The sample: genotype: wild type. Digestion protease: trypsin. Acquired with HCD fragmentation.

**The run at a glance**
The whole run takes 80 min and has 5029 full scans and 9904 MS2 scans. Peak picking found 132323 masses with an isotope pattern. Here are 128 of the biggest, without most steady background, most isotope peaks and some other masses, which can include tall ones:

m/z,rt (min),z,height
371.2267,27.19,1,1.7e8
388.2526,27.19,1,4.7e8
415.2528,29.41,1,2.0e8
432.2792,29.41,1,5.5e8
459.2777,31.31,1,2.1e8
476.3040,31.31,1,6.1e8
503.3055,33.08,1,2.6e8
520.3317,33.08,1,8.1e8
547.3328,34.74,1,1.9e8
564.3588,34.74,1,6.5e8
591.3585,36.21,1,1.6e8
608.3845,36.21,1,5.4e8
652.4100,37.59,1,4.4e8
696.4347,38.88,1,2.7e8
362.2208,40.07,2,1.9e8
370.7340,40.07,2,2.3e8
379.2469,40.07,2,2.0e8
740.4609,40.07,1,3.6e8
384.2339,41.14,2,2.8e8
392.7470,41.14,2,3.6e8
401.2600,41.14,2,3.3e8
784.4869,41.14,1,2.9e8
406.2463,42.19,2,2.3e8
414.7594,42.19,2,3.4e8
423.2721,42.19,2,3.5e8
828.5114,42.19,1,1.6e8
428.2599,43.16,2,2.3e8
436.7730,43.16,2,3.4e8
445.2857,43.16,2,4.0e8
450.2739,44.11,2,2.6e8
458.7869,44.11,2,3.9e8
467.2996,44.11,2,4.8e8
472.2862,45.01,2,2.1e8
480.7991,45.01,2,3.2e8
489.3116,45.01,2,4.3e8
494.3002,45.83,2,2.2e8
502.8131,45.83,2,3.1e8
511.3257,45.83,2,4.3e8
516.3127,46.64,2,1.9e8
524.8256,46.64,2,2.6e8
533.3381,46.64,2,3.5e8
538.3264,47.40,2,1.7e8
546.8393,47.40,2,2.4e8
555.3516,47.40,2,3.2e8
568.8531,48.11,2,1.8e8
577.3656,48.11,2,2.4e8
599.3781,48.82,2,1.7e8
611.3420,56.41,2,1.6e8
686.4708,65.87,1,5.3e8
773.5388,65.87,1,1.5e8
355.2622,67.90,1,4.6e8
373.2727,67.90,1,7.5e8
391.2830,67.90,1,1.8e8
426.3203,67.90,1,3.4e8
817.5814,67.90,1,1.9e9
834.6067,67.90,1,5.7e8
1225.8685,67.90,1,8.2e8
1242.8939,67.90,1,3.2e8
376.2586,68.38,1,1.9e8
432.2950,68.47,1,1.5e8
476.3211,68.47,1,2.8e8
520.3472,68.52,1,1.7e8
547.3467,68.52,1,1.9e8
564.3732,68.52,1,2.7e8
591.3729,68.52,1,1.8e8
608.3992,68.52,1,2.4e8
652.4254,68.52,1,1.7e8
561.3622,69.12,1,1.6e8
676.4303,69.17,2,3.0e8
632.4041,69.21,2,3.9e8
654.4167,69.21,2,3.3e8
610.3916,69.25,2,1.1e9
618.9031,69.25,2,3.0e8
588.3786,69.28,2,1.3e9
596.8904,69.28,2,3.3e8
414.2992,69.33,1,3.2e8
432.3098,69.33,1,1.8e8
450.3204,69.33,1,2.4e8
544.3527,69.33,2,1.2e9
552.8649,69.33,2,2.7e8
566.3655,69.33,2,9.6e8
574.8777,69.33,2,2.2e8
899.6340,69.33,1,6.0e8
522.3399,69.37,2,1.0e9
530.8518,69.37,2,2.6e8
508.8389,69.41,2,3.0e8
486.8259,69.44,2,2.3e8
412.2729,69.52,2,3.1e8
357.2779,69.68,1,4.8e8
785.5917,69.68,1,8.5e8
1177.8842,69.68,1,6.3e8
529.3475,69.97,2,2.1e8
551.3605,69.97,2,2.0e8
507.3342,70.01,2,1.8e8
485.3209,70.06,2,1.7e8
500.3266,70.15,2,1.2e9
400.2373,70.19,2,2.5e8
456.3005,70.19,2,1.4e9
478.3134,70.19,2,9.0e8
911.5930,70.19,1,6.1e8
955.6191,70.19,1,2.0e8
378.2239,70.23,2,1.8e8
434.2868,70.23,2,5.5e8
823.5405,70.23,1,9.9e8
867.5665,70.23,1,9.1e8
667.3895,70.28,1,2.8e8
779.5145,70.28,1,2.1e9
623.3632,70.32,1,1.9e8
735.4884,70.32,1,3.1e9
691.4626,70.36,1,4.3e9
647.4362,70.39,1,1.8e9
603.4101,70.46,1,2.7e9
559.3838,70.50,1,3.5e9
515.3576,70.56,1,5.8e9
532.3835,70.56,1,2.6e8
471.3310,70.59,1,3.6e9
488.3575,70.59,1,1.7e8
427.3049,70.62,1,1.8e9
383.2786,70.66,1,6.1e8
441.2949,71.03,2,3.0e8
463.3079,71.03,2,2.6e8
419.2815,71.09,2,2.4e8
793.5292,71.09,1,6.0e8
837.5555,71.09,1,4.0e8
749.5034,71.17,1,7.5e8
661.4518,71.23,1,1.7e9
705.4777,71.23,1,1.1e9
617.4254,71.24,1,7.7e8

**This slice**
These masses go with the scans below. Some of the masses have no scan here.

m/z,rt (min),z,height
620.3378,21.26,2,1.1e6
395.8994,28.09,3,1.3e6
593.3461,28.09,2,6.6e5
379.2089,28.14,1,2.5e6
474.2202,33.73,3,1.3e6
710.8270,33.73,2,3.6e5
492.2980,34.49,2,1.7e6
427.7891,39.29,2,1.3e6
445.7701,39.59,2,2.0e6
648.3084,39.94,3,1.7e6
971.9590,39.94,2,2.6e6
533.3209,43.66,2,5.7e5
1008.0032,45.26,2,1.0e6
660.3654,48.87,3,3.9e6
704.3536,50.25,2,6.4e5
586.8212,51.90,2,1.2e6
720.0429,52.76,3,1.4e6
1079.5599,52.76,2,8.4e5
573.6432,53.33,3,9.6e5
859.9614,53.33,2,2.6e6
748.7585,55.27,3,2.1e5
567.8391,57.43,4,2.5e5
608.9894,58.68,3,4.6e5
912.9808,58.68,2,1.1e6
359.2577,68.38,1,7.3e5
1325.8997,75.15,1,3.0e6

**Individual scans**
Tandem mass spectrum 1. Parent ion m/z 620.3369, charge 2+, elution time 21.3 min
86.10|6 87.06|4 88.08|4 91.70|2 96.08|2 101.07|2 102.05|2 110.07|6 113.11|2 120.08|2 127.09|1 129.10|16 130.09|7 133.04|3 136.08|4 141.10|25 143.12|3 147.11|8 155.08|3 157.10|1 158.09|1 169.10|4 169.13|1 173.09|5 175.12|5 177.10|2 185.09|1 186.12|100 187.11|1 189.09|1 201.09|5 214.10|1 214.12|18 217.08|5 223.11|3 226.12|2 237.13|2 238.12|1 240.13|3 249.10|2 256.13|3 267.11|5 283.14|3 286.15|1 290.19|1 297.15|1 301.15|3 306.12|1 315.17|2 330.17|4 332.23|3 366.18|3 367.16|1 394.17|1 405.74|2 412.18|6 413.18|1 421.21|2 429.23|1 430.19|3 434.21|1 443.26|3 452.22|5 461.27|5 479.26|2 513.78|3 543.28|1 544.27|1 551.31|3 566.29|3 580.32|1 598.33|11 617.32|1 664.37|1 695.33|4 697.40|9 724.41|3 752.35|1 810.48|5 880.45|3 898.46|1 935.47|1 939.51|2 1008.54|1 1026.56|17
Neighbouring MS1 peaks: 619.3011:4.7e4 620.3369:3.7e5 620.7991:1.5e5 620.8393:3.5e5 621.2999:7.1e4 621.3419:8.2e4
Fragment annotation: 86.10 = immonium L/I, 87.06 = a1, 102.05 = immonium E, 110.07 = immonium H, 129.10 = y1-H2O, 130.09 = y1-NH3, 147.11 = y1, 169.10 = int. VS-H2O, 186.12 = a2, 187.11 = int. VS, 189.09 = int. SE-CO, 214.12 = b2, 217.08 = int. SE, 237.13 = int. VH, 249.10 = int. HE-H2O, 267.11 = int. HE, 283.14 = b3-H2O, 297.15 = int. EGK-H2O, 301.15 = b3, 315.17 = int. EGK, 330.17 = int. SEI, 332.23 = y3, 366.18 = int. VHE, 405.74 = y7(2+), 412.18 = b4-H2O, 429.23 = int. VSEI, 430.19 = b4, 443.26 = y4-H2O, 452.22 = int. HEGK, 461.27 = y4, 479.26 = int. EIVH, 513.78 = y9(2+), 543.28 = b5, 580.32 = y5-H2O, 598.33 = y5, 697.40 = y6, 810.48 = y7, 1008.54 = y9-H2O, 1026.56 = y9
Sequences that fit:
#1 (cam)-GVSEIVHEGKK 0.65
#2 anything else 0.35

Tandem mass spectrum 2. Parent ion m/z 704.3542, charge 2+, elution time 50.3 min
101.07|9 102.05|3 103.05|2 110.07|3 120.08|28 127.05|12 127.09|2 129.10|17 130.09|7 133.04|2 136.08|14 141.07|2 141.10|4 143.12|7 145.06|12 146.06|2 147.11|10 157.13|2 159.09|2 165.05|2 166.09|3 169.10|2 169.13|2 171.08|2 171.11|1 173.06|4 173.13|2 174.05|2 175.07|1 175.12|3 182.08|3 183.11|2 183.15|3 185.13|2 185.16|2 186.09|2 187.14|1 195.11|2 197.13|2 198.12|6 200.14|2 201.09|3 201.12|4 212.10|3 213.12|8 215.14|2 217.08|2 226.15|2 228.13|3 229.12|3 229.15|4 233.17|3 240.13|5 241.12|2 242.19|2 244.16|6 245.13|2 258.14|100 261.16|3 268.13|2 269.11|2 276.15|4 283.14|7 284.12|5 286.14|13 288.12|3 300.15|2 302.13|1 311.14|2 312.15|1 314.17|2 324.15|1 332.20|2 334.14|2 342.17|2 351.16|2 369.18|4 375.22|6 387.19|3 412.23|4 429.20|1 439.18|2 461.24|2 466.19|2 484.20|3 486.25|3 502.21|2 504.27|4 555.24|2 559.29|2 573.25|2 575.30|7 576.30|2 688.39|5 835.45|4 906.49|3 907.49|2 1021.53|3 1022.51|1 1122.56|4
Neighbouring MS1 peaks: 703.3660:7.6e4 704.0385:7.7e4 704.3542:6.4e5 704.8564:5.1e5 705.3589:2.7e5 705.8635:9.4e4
Fragment annotation: 102.05 = immonium E, 120.08 = immonium F, 129.10 = y1-H2O, 130.09 = y1-NH3, 145.06 = a1, 147.11 = y1, 157.13 = int. LA-CO, 173.06 = b1, 185.13 = int. LA, 187.14 = int. LT-CO, 197.13 = int. LT-H2O, 201.09 = int. AE, 201.12 = int. EV-CO, 215.14 = int. LT, 217.08 = int. TD, 229.12 = int. EV, 233.17 = int. FL-CO, 258.14 = a2, 261.16 = int. FL, 268.13 = b2-H2O, 276.15 = y2, 286.14 = b2, 288.12 = int. TDA, 300.15 = int. AEV, 314.17 = int. LAE, 332.20 = int. AFL, 334.14 = int. DAF, 369.18 = b3-H2O, 375.22 = y3, 387.19 = b3, 429.20 = int. AEVE, 461.24 = int. FLAE, 484.20 = b4-H2O, 486.25 = y4-H2O, 502.21 = b4, 504.27 = y4, 555.24 = b5-H2O, 573.25 = b5, 575.30 = y5, 688.39 = y6, 835.45 = y7, 906.49 = y8, 1021.53 = y9, 1122.56 = y10
Sequences that fit:
#1 (cam)-DLTDAFLAEVEK 0.85
#2 anything else 0.15

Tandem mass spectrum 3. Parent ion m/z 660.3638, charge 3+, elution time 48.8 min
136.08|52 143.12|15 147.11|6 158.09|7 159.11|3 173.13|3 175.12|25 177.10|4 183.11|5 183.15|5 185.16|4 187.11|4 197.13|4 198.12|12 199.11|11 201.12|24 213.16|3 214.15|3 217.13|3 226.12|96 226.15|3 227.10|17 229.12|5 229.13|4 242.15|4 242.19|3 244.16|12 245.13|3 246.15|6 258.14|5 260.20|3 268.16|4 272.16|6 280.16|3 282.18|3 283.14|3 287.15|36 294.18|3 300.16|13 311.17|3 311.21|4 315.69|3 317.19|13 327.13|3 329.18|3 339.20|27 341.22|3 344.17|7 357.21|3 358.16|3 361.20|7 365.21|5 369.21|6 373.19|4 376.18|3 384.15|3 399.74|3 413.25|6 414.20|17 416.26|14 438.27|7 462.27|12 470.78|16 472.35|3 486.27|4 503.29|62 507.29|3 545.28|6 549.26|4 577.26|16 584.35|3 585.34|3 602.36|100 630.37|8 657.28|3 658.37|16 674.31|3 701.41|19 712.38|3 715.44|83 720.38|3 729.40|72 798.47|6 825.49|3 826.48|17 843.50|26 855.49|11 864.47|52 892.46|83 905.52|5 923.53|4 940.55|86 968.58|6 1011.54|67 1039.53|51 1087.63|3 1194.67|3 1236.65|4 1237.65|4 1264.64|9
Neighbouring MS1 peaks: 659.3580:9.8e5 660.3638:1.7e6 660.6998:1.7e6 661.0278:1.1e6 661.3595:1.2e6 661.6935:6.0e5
Fragment annotation: 136.08 = immonium Y, 158.09 = y1-NH3, 159.11 = int. VS-CO, 173.13 = int. SI-CO, 175.12 = y1, 177.10 = a1, 183.11 = int. SI-H2O, 185.16 = int. IV-CO, 187.11 = int. VS, 198.12 = int. PQ-CO, 201.12 = int. SI, 213.16 = int. IV, 214.15 = int. QI-CO, 217.13 = int. FP-CO, 226.12 = int. PQ, 229.13 = y2-NH3, 242.15 = int. QI, 245.13 = int. FP, 246.15 = y2, 258.14 = int. SVA, 272.16 = int. SIA, 317.19 = y3, 329.18 = int. SVAA, 339.20 = int. PQI, 341.22 = int. QIV, 344.17 = b2-NH3, 357.21 = int. VSVA, 361.20 = b2, 365.21 = b6(2+), 369.21 = int. PSIA, 373.19 = int. FPQ, 413.25 = y8-H2O(2+), 416.26 = y4, 438.27 = int. PQIV, 462.27 = y9-NH3(2+), 470.78 = y9(2+), 486.27 = y5-NH3, 503.29 = y5, 545.28 = b4, 584.35 = y6-H2O, 602.36 = y6, 630.37 = a5, 658.37 = b5, 701.41 = a6, 712.38 = b6-NH3, 715.44 = y7, 729.40 = b6, 825.49 = y8-H2O, 826.48 = y8-NH3, 843.50 = y8, 864.47 = a7, 892.46 = b7, 923.53 = y9-NH3, 940.55 = y9, 1011.54 = a8, 1039.53 = b8, 1087.63 = y10, 1236.65 = a10, 1237.65 = a10 13C, 1264.64 = b10
Sequences that fit:
#1 (cam)-FRPSIAYFPQIVSVAAR 0.70
#2 anything else 0.30

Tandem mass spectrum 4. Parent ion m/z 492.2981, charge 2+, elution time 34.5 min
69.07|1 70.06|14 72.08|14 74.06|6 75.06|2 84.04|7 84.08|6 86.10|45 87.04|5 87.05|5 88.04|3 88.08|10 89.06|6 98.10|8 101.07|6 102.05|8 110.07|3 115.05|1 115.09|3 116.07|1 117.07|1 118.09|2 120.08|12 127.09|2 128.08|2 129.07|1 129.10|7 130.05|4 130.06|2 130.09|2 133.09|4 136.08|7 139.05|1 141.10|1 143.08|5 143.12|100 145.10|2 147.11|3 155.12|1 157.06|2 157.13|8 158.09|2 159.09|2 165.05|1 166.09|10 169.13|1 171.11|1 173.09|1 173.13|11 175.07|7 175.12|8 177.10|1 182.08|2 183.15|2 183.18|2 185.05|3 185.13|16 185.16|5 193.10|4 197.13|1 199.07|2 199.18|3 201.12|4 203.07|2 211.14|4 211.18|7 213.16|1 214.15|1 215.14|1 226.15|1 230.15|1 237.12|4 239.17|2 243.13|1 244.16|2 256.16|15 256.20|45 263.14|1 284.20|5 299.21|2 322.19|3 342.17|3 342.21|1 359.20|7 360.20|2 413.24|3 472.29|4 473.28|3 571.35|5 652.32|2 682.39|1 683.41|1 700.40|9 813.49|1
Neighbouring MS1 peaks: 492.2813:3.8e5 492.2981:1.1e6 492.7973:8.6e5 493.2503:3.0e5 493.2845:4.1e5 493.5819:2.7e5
Fragment annotation: 70.06 = immonium P, 72.08 = immonium V, 84.04 = immonium E-H2O, 86.10 = immonium L/I, 102.05 = immonium E, 143.12 = a1, 158.09 = y1-NH3, 171.11 = b1, 175.12 = y1, 183.15 = int. IP-CO, 185.16 = int. VI-CO, 211.14 = int. IP, 213.16 = int. VI, 215.14 = int. LE-CO, 243.13 = int. LE, 256.20 = a2, 284.20 = b2, 342.17 = y3-NH3, 359.20 = y3, 413.24 = b3, 472.29 = y4, 571.35 = y5, 682.39 = y6-H2O, 700.40 = y6, 813.49 = y7
Sequences that fit:
#1 (cam)-LLEVIPSR 0.75
#2 anything else 0.25

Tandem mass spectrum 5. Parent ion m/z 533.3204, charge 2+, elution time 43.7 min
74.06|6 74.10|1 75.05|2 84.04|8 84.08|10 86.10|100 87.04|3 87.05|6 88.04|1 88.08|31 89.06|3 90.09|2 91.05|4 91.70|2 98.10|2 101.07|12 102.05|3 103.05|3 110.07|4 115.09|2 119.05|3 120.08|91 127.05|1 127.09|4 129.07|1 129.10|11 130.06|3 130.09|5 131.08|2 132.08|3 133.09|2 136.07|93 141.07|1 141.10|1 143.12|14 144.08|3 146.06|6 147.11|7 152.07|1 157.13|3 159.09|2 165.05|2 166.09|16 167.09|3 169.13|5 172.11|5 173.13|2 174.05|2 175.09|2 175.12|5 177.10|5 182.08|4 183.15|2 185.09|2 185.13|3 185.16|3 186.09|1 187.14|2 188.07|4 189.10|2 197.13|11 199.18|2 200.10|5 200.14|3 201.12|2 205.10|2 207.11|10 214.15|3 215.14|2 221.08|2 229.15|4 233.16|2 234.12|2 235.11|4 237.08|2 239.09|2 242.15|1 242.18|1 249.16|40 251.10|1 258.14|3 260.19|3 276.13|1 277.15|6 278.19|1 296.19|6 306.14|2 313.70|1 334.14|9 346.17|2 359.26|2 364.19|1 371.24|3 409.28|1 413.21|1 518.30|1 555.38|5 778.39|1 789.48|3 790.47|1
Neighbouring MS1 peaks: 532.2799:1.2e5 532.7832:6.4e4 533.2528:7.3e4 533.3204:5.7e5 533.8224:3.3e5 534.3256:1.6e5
Fragment annotation: 84.08 = immonium K-NH3, 86.10 = immonium L/I, 120.08 = immonium F, 129.10 = y1-H2O, 130.09 = y1-NH3, 136.07 = immonium Y, 147.11 = y1, 169.13 = int. PV-CO, 197.13 = int. PV, 207.11 = int. SF-CO, 235.11 = int. SF, 242.18 = y2-H2O, 249.16 = a2, 251.10 = int. YS, 260.19 = y2, 277.15 = b2, 278.19 = y5(2+), 296.19 = int. PVV, 346.17 = b3-H2O, 359.26 = y3, 364.19 = b3, 409.28 = int. PVVI, 555.38 = y5, 789.48 = y7
Sequences that fit:
#1 LYSFPVVIK 0.55
#2 anything else 0.45

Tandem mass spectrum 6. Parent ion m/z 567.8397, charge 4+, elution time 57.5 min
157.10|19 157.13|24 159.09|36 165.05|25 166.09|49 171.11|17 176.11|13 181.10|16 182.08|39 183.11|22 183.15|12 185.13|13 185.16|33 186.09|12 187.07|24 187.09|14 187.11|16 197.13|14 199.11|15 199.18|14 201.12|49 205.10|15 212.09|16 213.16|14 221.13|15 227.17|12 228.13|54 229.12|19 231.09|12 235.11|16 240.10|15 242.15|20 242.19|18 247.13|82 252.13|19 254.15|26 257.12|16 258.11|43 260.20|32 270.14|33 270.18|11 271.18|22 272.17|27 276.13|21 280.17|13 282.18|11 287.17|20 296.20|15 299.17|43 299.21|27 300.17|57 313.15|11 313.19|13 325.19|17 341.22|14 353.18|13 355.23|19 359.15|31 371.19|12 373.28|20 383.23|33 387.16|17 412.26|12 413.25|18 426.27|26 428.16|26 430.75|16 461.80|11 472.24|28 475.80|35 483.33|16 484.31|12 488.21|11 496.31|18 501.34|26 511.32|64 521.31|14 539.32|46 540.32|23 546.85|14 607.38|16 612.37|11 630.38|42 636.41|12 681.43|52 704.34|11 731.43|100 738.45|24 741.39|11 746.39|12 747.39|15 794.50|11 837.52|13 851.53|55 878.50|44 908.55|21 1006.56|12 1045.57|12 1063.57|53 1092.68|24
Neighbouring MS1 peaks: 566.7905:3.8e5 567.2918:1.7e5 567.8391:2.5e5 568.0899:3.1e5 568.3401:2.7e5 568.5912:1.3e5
Fragment annotation: 171.11 = b1, 186.09 = int. GGA, 228.13 = int. GVA, 242.15 = int. VAA, 242.19 = y2-H2O, 252.13 = int. PTA-H2O, 260.20 = y2, 270.14 = int. PTA, 270.18 = int. IGV, 276.13 = int. GAF, 282.18 = b2-NH3, 299.17 = int. GVAA, 299.21 = b2, 313.19 = int. AAIG, 341.22 = b6(2+), 353.18 = int. EQI-H2O, 355.23 = int. QIL, 359.15 = int. TEQ, 371.19 = int. EQI, 373.28 = y3, 383.23 = int. PTAL, 426.27 = b8(2+), 430.75 = y7-H2O(2+), 472.24 = int. TEQI, 475.80 = b9(2+), 483.33 = y4-H2O, 484.31 = y4-NH3, 496.31 = int. PTALI, 501.34 = y4, 511.32 = b10(2+), 546.85 = b11(2+), 612.37 = y5-H2O, 630.38 = y5, 681.43 = b6, 731.43 = y6, 794.50 = b7, 851.53 = b8, 878.50 = y7, 1006.56 = y9, 1045.57 = y10-H2O, 1063.57 = y10, 1092.68 = b11
Sequences that fit:
#1 (cam)-IKPTALIGVAAIGGAFTEQILK 0.70
#2 anything else 0.30

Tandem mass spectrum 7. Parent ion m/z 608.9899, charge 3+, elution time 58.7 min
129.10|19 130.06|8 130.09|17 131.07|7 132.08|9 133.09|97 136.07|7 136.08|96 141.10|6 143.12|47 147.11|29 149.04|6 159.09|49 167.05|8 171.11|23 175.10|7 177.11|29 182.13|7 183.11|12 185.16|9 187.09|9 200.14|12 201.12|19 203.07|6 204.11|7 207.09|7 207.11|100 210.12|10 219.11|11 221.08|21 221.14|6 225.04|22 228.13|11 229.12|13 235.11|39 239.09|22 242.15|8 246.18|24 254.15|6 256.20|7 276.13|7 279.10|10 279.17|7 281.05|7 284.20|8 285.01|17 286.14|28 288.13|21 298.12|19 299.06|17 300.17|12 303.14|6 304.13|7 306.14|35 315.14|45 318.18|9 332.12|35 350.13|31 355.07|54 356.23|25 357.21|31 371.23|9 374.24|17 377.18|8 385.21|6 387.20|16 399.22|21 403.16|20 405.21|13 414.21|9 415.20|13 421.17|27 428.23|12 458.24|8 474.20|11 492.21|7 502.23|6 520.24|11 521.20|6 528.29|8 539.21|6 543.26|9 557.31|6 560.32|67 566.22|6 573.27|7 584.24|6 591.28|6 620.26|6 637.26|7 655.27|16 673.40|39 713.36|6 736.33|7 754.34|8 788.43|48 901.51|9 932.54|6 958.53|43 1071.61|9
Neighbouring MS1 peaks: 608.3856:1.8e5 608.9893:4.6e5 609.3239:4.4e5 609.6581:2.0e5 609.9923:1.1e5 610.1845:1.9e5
Fragment annotation: 129.10 = y1-H2O, 130.09 = y1-NH3, 136.08 = immonium Y, 143.12 = int. AV-CO, 147.11 = y1, 159.09 = immonium W, 171.11 = int. AV, 200.14 = int. QV-CO, 201.12 = int. LD-CO, 203.07 = int. DS, 207.11 = a2, 219.11 = int. FA, 228.13 = int. QV, 229.12 = int. LD, 235.11 = b2, 246.18 = y2, 279.10 = int. YD, 284.20 = int. AVL, 286.14 = int. GLD, 288.13 = int. SFA-H2O, 300.17 = int. LW, 306.14 = int. SFA, 315.14 = int. WQ, 318.18 = int. FAV, 332.12 = b3-H2O, 350.13 = b3, 356.23 = y3-H2O, 357.21 = y3-NH3, 374.24 = y3, 399.22 = int. LGLD, 405.21 = int. SFAV, 414.21 = int. WQV, 415.20 = int. DLW, 421.17 = int. DSFA, 428.23 = int. LWQ, 543.26 = int. DLWQ, 560.32 = y4, 566.22 = b5-H2O, 584.24 = b5, 637.26 = b6-H2O, 655.27 = b6, 673.40 = y5, 736.33 = b7-H2O, 754.34 = b7, 788.43 = y6, 901.51 = y7, 958.53 = y8, 1071.61 = y9
Sequences that fit:
#1 AYDSFAVLGLDLWQVK 0.99

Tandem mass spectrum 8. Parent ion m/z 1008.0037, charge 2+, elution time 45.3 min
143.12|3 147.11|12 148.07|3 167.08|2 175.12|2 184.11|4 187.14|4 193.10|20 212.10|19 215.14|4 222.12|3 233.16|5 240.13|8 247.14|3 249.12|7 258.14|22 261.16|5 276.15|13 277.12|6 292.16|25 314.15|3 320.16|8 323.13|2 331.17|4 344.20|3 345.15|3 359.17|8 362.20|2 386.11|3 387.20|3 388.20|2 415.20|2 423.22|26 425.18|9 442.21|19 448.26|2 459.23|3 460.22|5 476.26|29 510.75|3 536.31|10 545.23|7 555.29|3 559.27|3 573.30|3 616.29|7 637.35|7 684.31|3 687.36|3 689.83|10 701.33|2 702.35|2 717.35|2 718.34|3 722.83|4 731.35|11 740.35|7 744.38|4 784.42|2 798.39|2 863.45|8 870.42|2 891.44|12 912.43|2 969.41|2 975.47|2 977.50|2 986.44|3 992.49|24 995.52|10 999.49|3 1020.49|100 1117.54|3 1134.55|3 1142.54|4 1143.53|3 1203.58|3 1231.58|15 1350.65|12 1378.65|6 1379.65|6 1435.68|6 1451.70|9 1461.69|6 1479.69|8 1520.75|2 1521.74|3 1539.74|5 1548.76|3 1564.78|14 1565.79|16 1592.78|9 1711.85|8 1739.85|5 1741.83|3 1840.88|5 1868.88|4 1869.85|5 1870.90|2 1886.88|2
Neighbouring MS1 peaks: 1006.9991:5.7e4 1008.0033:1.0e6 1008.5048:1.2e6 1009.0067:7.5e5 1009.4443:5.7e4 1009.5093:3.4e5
Fragment annotation: 147.11 = y1, 184.11 = int. PN-CO, 187.14 = int. TL-CO, 193.10 = a1, 212.10 = int. PN, 215.14 = int. TL, 233.16 = int. LF-CO, 249.12 = int. FT, 258.14 = y2-H2O, 261.16 = int. LF, 276.15 = y2, 277.12 = int. FE, 292.16 = a2, 320.16 = b2, 344.20 = int. FTL-H2O, 359.17 = int. PNF, 362.20 = int. FTL, 423.22 = y3, 448.26 = a3, 459.23 = b3-NH3, 460.22 = int. PNFT, 476.26 = b3, 510.75 = b9(2+), 536.31 = y4, 545.23 = int. PGGGFE, 559.27 = b10(2+), 573.30 = int. PNFTL, 616.29 = b11(2+), 637.35 = y5, 687.36 = b6, 689.83 = b12(2+), 731.35 = b13-H2O(2+), 740.35 = b13(2+), 744.38 = b7, 784.42 = y6, 863.45 = a8, 870.42 = b15(2+), 891.44 = b8, 977.50 = y8-H2O, 992.49 = a9, 995.52 = y8, 999.49 = precursor-NH3(2+), 1020.49 = b9, 1117.54 = b10, 1203.58 = a11, 1231.58 = b11, 1350.65 = a12, 1378.65 = b12, 1379.65 = b12 13C, 1451.70 = a13, 1461.69 = b13-H2O, 1479.69 = b13, 1521.74 = y14-H2O, 1539.74 = y14, 1564.78 = a14, 1565.79 = a14 13C, 1592.78 = b14, 1711.85 = a15, 1739.85 = b15, 1868.88 = b16
Sequences that fit:
#1 (cam)-YVRPGGGFEPNFTLFEK 0.55
#2 anything else 0.45

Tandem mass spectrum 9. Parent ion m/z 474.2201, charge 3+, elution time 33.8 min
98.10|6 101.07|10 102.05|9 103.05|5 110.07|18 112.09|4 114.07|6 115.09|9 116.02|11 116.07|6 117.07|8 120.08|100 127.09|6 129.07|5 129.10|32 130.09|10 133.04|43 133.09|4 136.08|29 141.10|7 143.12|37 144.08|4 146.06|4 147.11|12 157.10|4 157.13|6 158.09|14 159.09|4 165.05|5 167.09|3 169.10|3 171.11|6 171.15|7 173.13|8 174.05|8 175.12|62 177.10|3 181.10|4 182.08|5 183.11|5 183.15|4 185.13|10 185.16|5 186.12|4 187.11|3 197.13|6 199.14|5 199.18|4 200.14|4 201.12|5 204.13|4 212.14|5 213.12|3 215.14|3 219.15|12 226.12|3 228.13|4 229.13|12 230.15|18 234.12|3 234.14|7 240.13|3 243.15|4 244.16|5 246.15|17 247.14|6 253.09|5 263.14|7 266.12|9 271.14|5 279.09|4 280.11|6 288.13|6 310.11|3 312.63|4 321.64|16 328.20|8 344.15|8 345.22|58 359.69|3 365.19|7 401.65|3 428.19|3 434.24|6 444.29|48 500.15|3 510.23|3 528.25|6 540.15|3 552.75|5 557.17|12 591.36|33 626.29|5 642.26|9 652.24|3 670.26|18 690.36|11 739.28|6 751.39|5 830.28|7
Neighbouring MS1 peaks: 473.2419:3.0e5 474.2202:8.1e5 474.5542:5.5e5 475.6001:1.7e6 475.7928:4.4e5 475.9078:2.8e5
Fragment annotation: 110.07 = immonium H, 112.09 = immonium R-NH3, 120.08 = immonium F, 133.04 = a1, 143.12 = int. GL-CO, 158.09 = y1-NH3, 171.11 = int. GL, 171.15 = int. VV-CO, 175.12 = y1, 199.14 = int. VV, 219.15 = int. FV-CO, 229.13 = y2-NH3, 246.15 = y2, 247.14 = int. FV, 253.09 = int. HD, 279.09 = b5(2+), 310.11 = int. HDG, 328.20 = y3-NH3, 345.22 = y3, 444.29 = y4, 500.15 = b4, 557.17 = b5, 591.36 = y5, 642.26 = a6, 652.24 = b6-H2O, 670.26 = b6, 751.39 = y6, 830.28 = b7
Sequences that fit:
#1 C(cam)SHDGLC(cam)FVVAR 0.99

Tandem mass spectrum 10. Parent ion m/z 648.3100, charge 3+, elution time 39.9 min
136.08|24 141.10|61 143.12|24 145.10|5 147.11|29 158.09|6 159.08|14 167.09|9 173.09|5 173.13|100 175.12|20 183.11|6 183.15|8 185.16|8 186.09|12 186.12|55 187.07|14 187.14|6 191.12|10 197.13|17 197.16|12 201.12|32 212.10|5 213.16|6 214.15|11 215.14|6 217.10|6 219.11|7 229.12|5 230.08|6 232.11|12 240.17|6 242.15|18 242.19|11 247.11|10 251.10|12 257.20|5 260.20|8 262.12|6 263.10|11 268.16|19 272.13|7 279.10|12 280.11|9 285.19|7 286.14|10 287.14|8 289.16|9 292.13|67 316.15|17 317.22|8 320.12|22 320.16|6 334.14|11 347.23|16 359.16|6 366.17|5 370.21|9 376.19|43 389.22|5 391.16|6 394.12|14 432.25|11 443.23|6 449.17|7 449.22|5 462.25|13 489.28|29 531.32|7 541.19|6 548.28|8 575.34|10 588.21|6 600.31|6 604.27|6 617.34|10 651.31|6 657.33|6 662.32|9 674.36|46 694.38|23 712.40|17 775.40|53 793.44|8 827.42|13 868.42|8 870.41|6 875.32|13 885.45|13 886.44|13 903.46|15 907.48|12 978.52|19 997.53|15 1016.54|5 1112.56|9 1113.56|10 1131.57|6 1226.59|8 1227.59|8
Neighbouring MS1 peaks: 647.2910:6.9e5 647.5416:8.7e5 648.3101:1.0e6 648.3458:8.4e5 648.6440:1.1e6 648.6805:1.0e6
Fragment annotation: 136.08 = immonium Y, 158.09 = y1-NH3, 173.13 = a2, 175.12 = y1, 183.11 = b2-H2O, 201.12 = b2, 272.13 = y2-NH3, 286.14 = int. VDA, 287.14 = int. QTG, 289.16 = y2, 316.15 = b3, 334.14 = int. DAF, 376.19 = y3, 394.12 = int. DYD, 443.23 = y8-H2O(2+), 449.17 = int. DAFD, 489.28 = y4, 600.31 = y5-NH3, 617.34 = y5, 657.33 = y6-NH3, 674.36 = y6, 775.40 = y7, 885.45 = y8-H2O, 886.44 = y8-NH3, 903.46 = y8, 1016.54 = y9, 1113.56 = y10-H2O, 1131.57 = y10
Sequences that fit:
#1 TVDAFDYDLQTGQISNR 0.99

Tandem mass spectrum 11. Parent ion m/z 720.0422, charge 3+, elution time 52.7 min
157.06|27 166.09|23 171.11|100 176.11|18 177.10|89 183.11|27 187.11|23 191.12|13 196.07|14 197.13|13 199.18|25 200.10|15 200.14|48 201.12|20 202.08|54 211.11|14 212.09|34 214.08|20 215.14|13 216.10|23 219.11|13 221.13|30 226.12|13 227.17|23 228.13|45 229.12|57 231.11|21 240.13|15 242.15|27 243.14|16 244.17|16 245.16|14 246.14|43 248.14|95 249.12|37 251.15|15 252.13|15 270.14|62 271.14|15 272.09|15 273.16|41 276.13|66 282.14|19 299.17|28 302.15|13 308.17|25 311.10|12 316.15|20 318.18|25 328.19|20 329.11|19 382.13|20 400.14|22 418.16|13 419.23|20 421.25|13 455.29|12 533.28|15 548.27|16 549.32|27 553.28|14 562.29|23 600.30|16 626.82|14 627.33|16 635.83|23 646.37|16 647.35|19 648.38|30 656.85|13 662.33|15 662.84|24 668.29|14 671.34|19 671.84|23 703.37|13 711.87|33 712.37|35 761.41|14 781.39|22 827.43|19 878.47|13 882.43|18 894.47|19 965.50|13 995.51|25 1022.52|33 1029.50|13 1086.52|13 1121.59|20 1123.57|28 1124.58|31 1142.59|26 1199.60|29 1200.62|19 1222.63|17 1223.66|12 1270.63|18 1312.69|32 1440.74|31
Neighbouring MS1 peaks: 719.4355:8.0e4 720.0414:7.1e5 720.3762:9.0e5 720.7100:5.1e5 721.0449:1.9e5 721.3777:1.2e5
Fragment annotation: 171.11 = b2, 200.10 = int. AAG, 216.10 = int. AGS, 228.13 = y2-H2O, 229.12 = y2-NH3, 242.15 = int. VAA, 246.14 = y2, 299.17 = int. QVA, 308.17 = int. GHL, 316.15 = y3-NH3, 318.18 = b3, 419.23 = b4, 421.25 = int. GHLI, 548.27 = y6, 600.30 = b12(2+), 656.85 = b13(2+), 711.87 = b14-H2O(2+), 712.37 = b14-H2O(2+) 13C, 761.41 = b15-H2O(2+), 1086.52 = b11, 1199.60 = b12, 1312.69 = b13, 1440.74 = b14
Sequences that fit:
#1 VAFTGSTEVGHLIQVAAGSSNL 0.90

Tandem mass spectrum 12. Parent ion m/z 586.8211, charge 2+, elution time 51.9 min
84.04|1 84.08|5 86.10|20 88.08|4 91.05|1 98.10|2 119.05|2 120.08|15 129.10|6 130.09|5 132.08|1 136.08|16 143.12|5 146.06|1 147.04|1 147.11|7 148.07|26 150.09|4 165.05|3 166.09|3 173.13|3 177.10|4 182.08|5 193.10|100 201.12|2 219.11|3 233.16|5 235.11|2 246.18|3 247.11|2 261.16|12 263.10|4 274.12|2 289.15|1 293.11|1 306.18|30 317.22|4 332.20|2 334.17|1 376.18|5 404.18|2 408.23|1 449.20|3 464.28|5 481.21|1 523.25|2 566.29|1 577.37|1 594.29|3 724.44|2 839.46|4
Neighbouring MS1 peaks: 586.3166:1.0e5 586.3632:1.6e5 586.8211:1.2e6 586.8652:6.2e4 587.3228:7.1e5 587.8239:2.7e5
Fragment annotation: 84.08 = immonium K-NH3, 86.10 = immonium L/I, 120.08 = immonium F, 129.10 = y1-H2O, 130.09 = y1-NH3, 136.08 = immonium Y, 147.11 = y1, 193.10 = a1, 219.11 = int. FA, 233.16 = int. FI-CO, 235.11 = int. DF-CO, 246.18 = y2, 261.16 = int. FI, 263.10 = int. DF, 306.18 = a2, 317.22 = y3, 332.20 = int. IFA, 334.17 = b2, 376.18 = int. LDF, 408.23 = int. FIF, 449.20 = b3, 464.28 = y4, 523.25 = int. DFIF, 577.37 = y5, 724.44 = y6, 839.46 = y7
Sequences that fit:
#1 (cam)-YLDFIFAVK 0.70
#2 anything else 0.30

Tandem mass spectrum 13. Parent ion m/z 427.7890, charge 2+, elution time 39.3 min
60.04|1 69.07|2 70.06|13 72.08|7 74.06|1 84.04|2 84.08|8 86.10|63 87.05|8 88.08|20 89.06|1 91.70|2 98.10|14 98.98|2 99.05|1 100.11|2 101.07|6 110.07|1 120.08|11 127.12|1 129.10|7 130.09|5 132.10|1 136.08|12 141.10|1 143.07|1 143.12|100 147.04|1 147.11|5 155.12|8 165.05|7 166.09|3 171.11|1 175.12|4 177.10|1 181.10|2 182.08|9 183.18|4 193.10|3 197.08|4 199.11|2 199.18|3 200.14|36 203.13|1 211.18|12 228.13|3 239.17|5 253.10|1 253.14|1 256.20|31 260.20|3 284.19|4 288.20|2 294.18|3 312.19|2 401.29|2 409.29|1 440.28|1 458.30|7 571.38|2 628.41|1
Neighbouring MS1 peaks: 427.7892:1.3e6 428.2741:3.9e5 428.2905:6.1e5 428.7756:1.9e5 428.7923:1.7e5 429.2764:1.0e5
Fragment annotation: 70.06 = immonium P, 74.06 = immonium T, 84.08 = immonium K-NH3, 86.10 = immonium L/I, 129.10 = y1-H2O, 130.09 = y1-NH3, 143.12 = a1, 147.11 = y1, 171.11 = b1, 181.10 = int. PT-H2O, 199.11 = int. PT, 256.20 = a2, 260.20 = y2, 284.19 = b2, 294.18 = int. IPT-H2O, 312.19 = int. IPT, 440.28 = y4-H2O, 458.30 = y4, 571.38 = y5
Sequences that fit:
#1 (cam)-LIIPTLK 0.20
#2 (cam)-LLLPTLK 0.20
#3 anything else 0.60
The I/L forms fit the peaks equally well.

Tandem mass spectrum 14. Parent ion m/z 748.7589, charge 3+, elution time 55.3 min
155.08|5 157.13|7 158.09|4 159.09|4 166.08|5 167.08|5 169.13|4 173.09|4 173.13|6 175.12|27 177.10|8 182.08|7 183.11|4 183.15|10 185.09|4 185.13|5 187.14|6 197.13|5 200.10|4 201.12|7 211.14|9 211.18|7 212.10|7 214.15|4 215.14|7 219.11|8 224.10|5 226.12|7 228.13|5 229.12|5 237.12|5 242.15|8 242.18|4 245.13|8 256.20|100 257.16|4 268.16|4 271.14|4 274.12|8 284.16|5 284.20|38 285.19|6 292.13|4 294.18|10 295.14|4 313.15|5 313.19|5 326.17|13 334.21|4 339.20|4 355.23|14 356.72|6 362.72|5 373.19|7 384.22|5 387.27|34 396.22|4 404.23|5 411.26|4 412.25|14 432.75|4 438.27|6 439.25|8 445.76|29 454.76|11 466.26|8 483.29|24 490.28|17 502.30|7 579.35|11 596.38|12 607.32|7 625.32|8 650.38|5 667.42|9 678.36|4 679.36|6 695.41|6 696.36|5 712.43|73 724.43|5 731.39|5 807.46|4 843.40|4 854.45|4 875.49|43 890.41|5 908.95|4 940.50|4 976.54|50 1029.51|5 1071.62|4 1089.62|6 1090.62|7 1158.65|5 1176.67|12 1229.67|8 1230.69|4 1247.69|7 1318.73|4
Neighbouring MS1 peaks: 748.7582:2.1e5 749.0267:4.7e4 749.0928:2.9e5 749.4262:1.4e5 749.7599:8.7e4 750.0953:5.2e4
Fragment annotation: 155.08 = int. TA-H2O, 157.13 = int. LA-CO, 158.09 = y1-NH3, 173.09 = int. TA, 173.13 = int. SL-CO, 175.12 = y1, 183.11 = int. SL-H2O, 183.15 = int. PL-CO, 185.13 = int. LA, 187.14 = int. LT-CO, 197.13 = int. LT-H2O, 200.10 = int. AGA, 201.12 = int. SL, 211.14 = int. PL, 215.14 = int. LT, 229.12 = int. LD, 242.15 = int. LAG, 256.20 = a2, 257.16 = y2-NH3, 284.20 = b2, 313.19 = int. LAGA, 326.17 = int. PLD, 355.23 = b3, 356.72 = y6(2+), 387.27 = y3, 412.25 = b4, 439.25 = int. PLDL, 483.29 = b5, 502.30 = y4, 596.38 = b6, 695.41 = y6-NH3, 712.43 = y6, 724.43 = b8, 807.46 = b9-H2O, 875.49 = y7, 976.54 = y8, 1071.62 = y9-H2O, 1089.62 = y9, 1090.62 = y9 13C, 1158.65 = y10-H2O, 1176.67 = y10, 1229.67 = y11-H2O, 1247.69 = y11, 1318.73 = y12
Sequences that fit:
#1 (cam)-LLAGALAGTTAASLTYPLDLVR 0.70
#2 anything else 0.30

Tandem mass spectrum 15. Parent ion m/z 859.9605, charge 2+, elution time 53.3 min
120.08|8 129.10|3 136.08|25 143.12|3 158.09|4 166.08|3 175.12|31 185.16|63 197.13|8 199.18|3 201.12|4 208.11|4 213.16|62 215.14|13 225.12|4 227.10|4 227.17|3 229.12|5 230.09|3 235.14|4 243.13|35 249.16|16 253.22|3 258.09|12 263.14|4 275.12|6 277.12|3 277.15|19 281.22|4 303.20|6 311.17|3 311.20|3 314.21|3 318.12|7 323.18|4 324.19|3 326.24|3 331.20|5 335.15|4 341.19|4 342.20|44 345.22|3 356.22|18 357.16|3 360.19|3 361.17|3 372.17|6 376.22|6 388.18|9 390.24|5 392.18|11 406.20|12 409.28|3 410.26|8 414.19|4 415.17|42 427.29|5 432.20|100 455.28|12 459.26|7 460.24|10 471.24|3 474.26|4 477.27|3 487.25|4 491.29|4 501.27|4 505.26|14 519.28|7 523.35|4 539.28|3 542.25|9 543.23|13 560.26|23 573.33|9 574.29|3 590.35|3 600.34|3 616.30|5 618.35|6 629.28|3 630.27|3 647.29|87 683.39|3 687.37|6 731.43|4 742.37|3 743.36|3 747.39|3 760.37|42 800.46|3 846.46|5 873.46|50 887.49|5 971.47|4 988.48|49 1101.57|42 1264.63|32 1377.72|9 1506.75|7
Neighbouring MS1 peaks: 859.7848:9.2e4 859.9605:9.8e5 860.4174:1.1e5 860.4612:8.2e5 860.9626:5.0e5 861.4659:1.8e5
Fragment annotation: 136.08 = immonium Y, 158.09 = y1-NH3, 175.12 = y1, 185.16 = a2, 199.18 = int. LL-CO, 201.12 = int. LS, 213.16 = b2, 215.14 = int. LE-CO, 225.12 = int. LE-H2O, 227.17 = int. LL, 229.12 = int. LD, 230.09 = int. PC(cam)-CO, 243.13 = int. LE, 249.16 = int. LY-CO, 258.09 = int. PC(cam), 277.15 = int. LY, 314.21 = a3, 318.12 = y2-NH3, 324.19 = b3-H2O, 335.15 = y2, 342.20 = b3, 356.22 = int. LEL, 388.18 = int. ELY-H2O, 390.24 = int. LYL, 392.18 = int. YLD, 406.20 = int. ELY, 414.19 = y3-H2O, 415.17 = y3-NH3, 427.29 = a4, 432.20 = y3, 455.28 = b4, 505.26 = int. LYLD, 519.28 = int. LELY, 542.25 = y4-H2O, 543.23 = y4-NH3, 560.26 = y4, 590.35 = a5, 600.34 = b5-H2O, 618.35 = b5, 629.28 = y5-H2O, 630.27 = y5-NH3, 647.29 = y5, 731.43 = b6, 742.37 = y6-H2O, 760.37 = y6, 846.46 = b7, 873.46 = y7, 988.48 = y8, 1101.57 = y9, 1264.63 = y10, 1377.72 = y11, 1506.75 = y12
Sequences that fit:
#1 VLELYLDLLSQPC(cam)R 0.99

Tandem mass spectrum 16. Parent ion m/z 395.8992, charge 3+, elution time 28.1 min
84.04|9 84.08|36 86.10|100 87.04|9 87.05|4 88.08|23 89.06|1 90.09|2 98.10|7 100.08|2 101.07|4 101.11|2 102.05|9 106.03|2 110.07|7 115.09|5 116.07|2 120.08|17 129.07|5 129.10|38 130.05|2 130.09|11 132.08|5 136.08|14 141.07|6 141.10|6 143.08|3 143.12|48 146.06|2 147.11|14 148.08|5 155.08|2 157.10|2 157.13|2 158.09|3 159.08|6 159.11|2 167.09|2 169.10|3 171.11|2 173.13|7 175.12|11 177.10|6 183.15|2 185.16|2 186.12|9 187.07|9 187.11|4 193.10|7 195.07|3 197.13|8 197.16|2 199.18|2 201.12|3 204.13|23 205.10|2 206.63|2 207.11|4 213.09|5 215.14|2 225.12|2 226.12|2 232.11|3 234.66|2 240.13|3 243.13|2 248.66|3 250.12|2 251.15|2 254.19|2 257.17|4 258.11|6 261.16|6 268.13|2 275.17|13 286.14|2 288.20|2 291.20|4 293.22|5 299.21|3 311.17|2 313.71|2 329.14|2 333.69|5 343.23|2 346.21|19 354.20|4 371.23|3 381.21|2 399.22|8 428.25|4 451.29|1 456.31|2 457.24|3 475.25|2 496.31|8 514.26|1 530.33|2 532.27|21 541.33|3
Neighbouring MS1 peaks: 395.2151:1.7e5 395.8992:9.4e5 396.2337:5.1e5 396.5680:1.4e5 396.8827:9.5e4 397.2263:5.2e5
Fragment annotation: 84.04 = immonium E-H2O, 84.08 = immonium K-NH3, 86.10 = immonium L/I, 101.11 = immonium K, 102.05 = immonium E, 129.10 = y1-H2O, 130.09 = y1-NH3, 141.10 = b2-H2O(2+), 143.12 = a1, 147.11 = y1, 171.11 = b1, 186.12 = y2-H2O, 187.11 = y2-NH3, 204.13 = y2, 258.11 = int. GEA, 275.17 = y3, 299.21 = b2, 329.14 = int. GEAA, 346.21 = y4, 371.23 = int. KEL, 428.25 = b3, 457.24 = y5-H2O, 475.25 = y5, 514.26 = y6-H2O, 532.27 = y6, 541.33 = b4
Sequences that fit:
#1 (cam)-LKELIGEAAGK 0.90

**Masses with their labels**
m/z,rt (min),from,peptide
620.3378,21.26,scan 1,(cam)-GVSEIVHEGKK (uncertain)
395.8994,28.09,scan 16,(cam)-LKELIGEAAGK
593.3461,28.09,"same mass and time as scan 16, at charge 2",(cam)-LKELIGEAAGK
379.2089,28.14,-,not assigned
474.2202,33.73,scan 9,C(cam)SHDGLC(cam)FVVAR
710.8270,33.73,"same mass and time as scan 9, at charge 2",C(cam)SHDGLC(cam)FVVAR
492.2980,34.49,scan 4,(cam)-LLEVIPSR (uncertain)
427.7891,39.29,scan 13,(cam)-LIIPTLK (only a guess)
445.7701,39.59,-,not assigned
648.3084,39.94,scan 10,TVDAFDYDLQTGQISNR
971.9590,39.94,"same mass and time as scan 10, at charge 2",TVDAFDYDLQTGQISNR
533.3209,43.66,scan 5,LYSFPVVIK (uncertain)
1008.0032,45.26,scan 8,(cam)-YVRPGGGFEPNFTLFEK (uncertain)
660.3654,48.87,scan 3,(cam)-FRPSIAYFPQIVSVAAR (uncertain)
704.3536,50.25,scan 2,(cam)-DLTDAFLAEVEK
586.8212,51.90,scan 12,(cam)-YLDFIFAVK (uncertain)
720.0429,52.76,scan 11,VAFTGSTEVGHLIQVAAGSSNL
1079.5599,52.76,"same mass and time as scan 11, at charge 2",VAFTGSTEVGHLIQVAAGSSNL
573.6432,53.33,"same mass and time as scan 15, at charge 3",VLELYLDLLSQPC(cam)R
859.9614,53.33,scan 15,VLELYLDLLSQPC(cam)R
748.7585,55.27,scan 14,(cam)-LLAGALAGTTAASLTYPLDLVR (uncertain)
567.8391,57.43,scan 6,(cam)-IKPTALIGVAAIGGAFTEQILK (uncertain)
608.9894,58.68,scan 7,AYDSFAVLGLDLWQVK
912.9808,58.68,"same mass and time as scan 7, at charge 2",AYDSFAVLGLDLWQVK
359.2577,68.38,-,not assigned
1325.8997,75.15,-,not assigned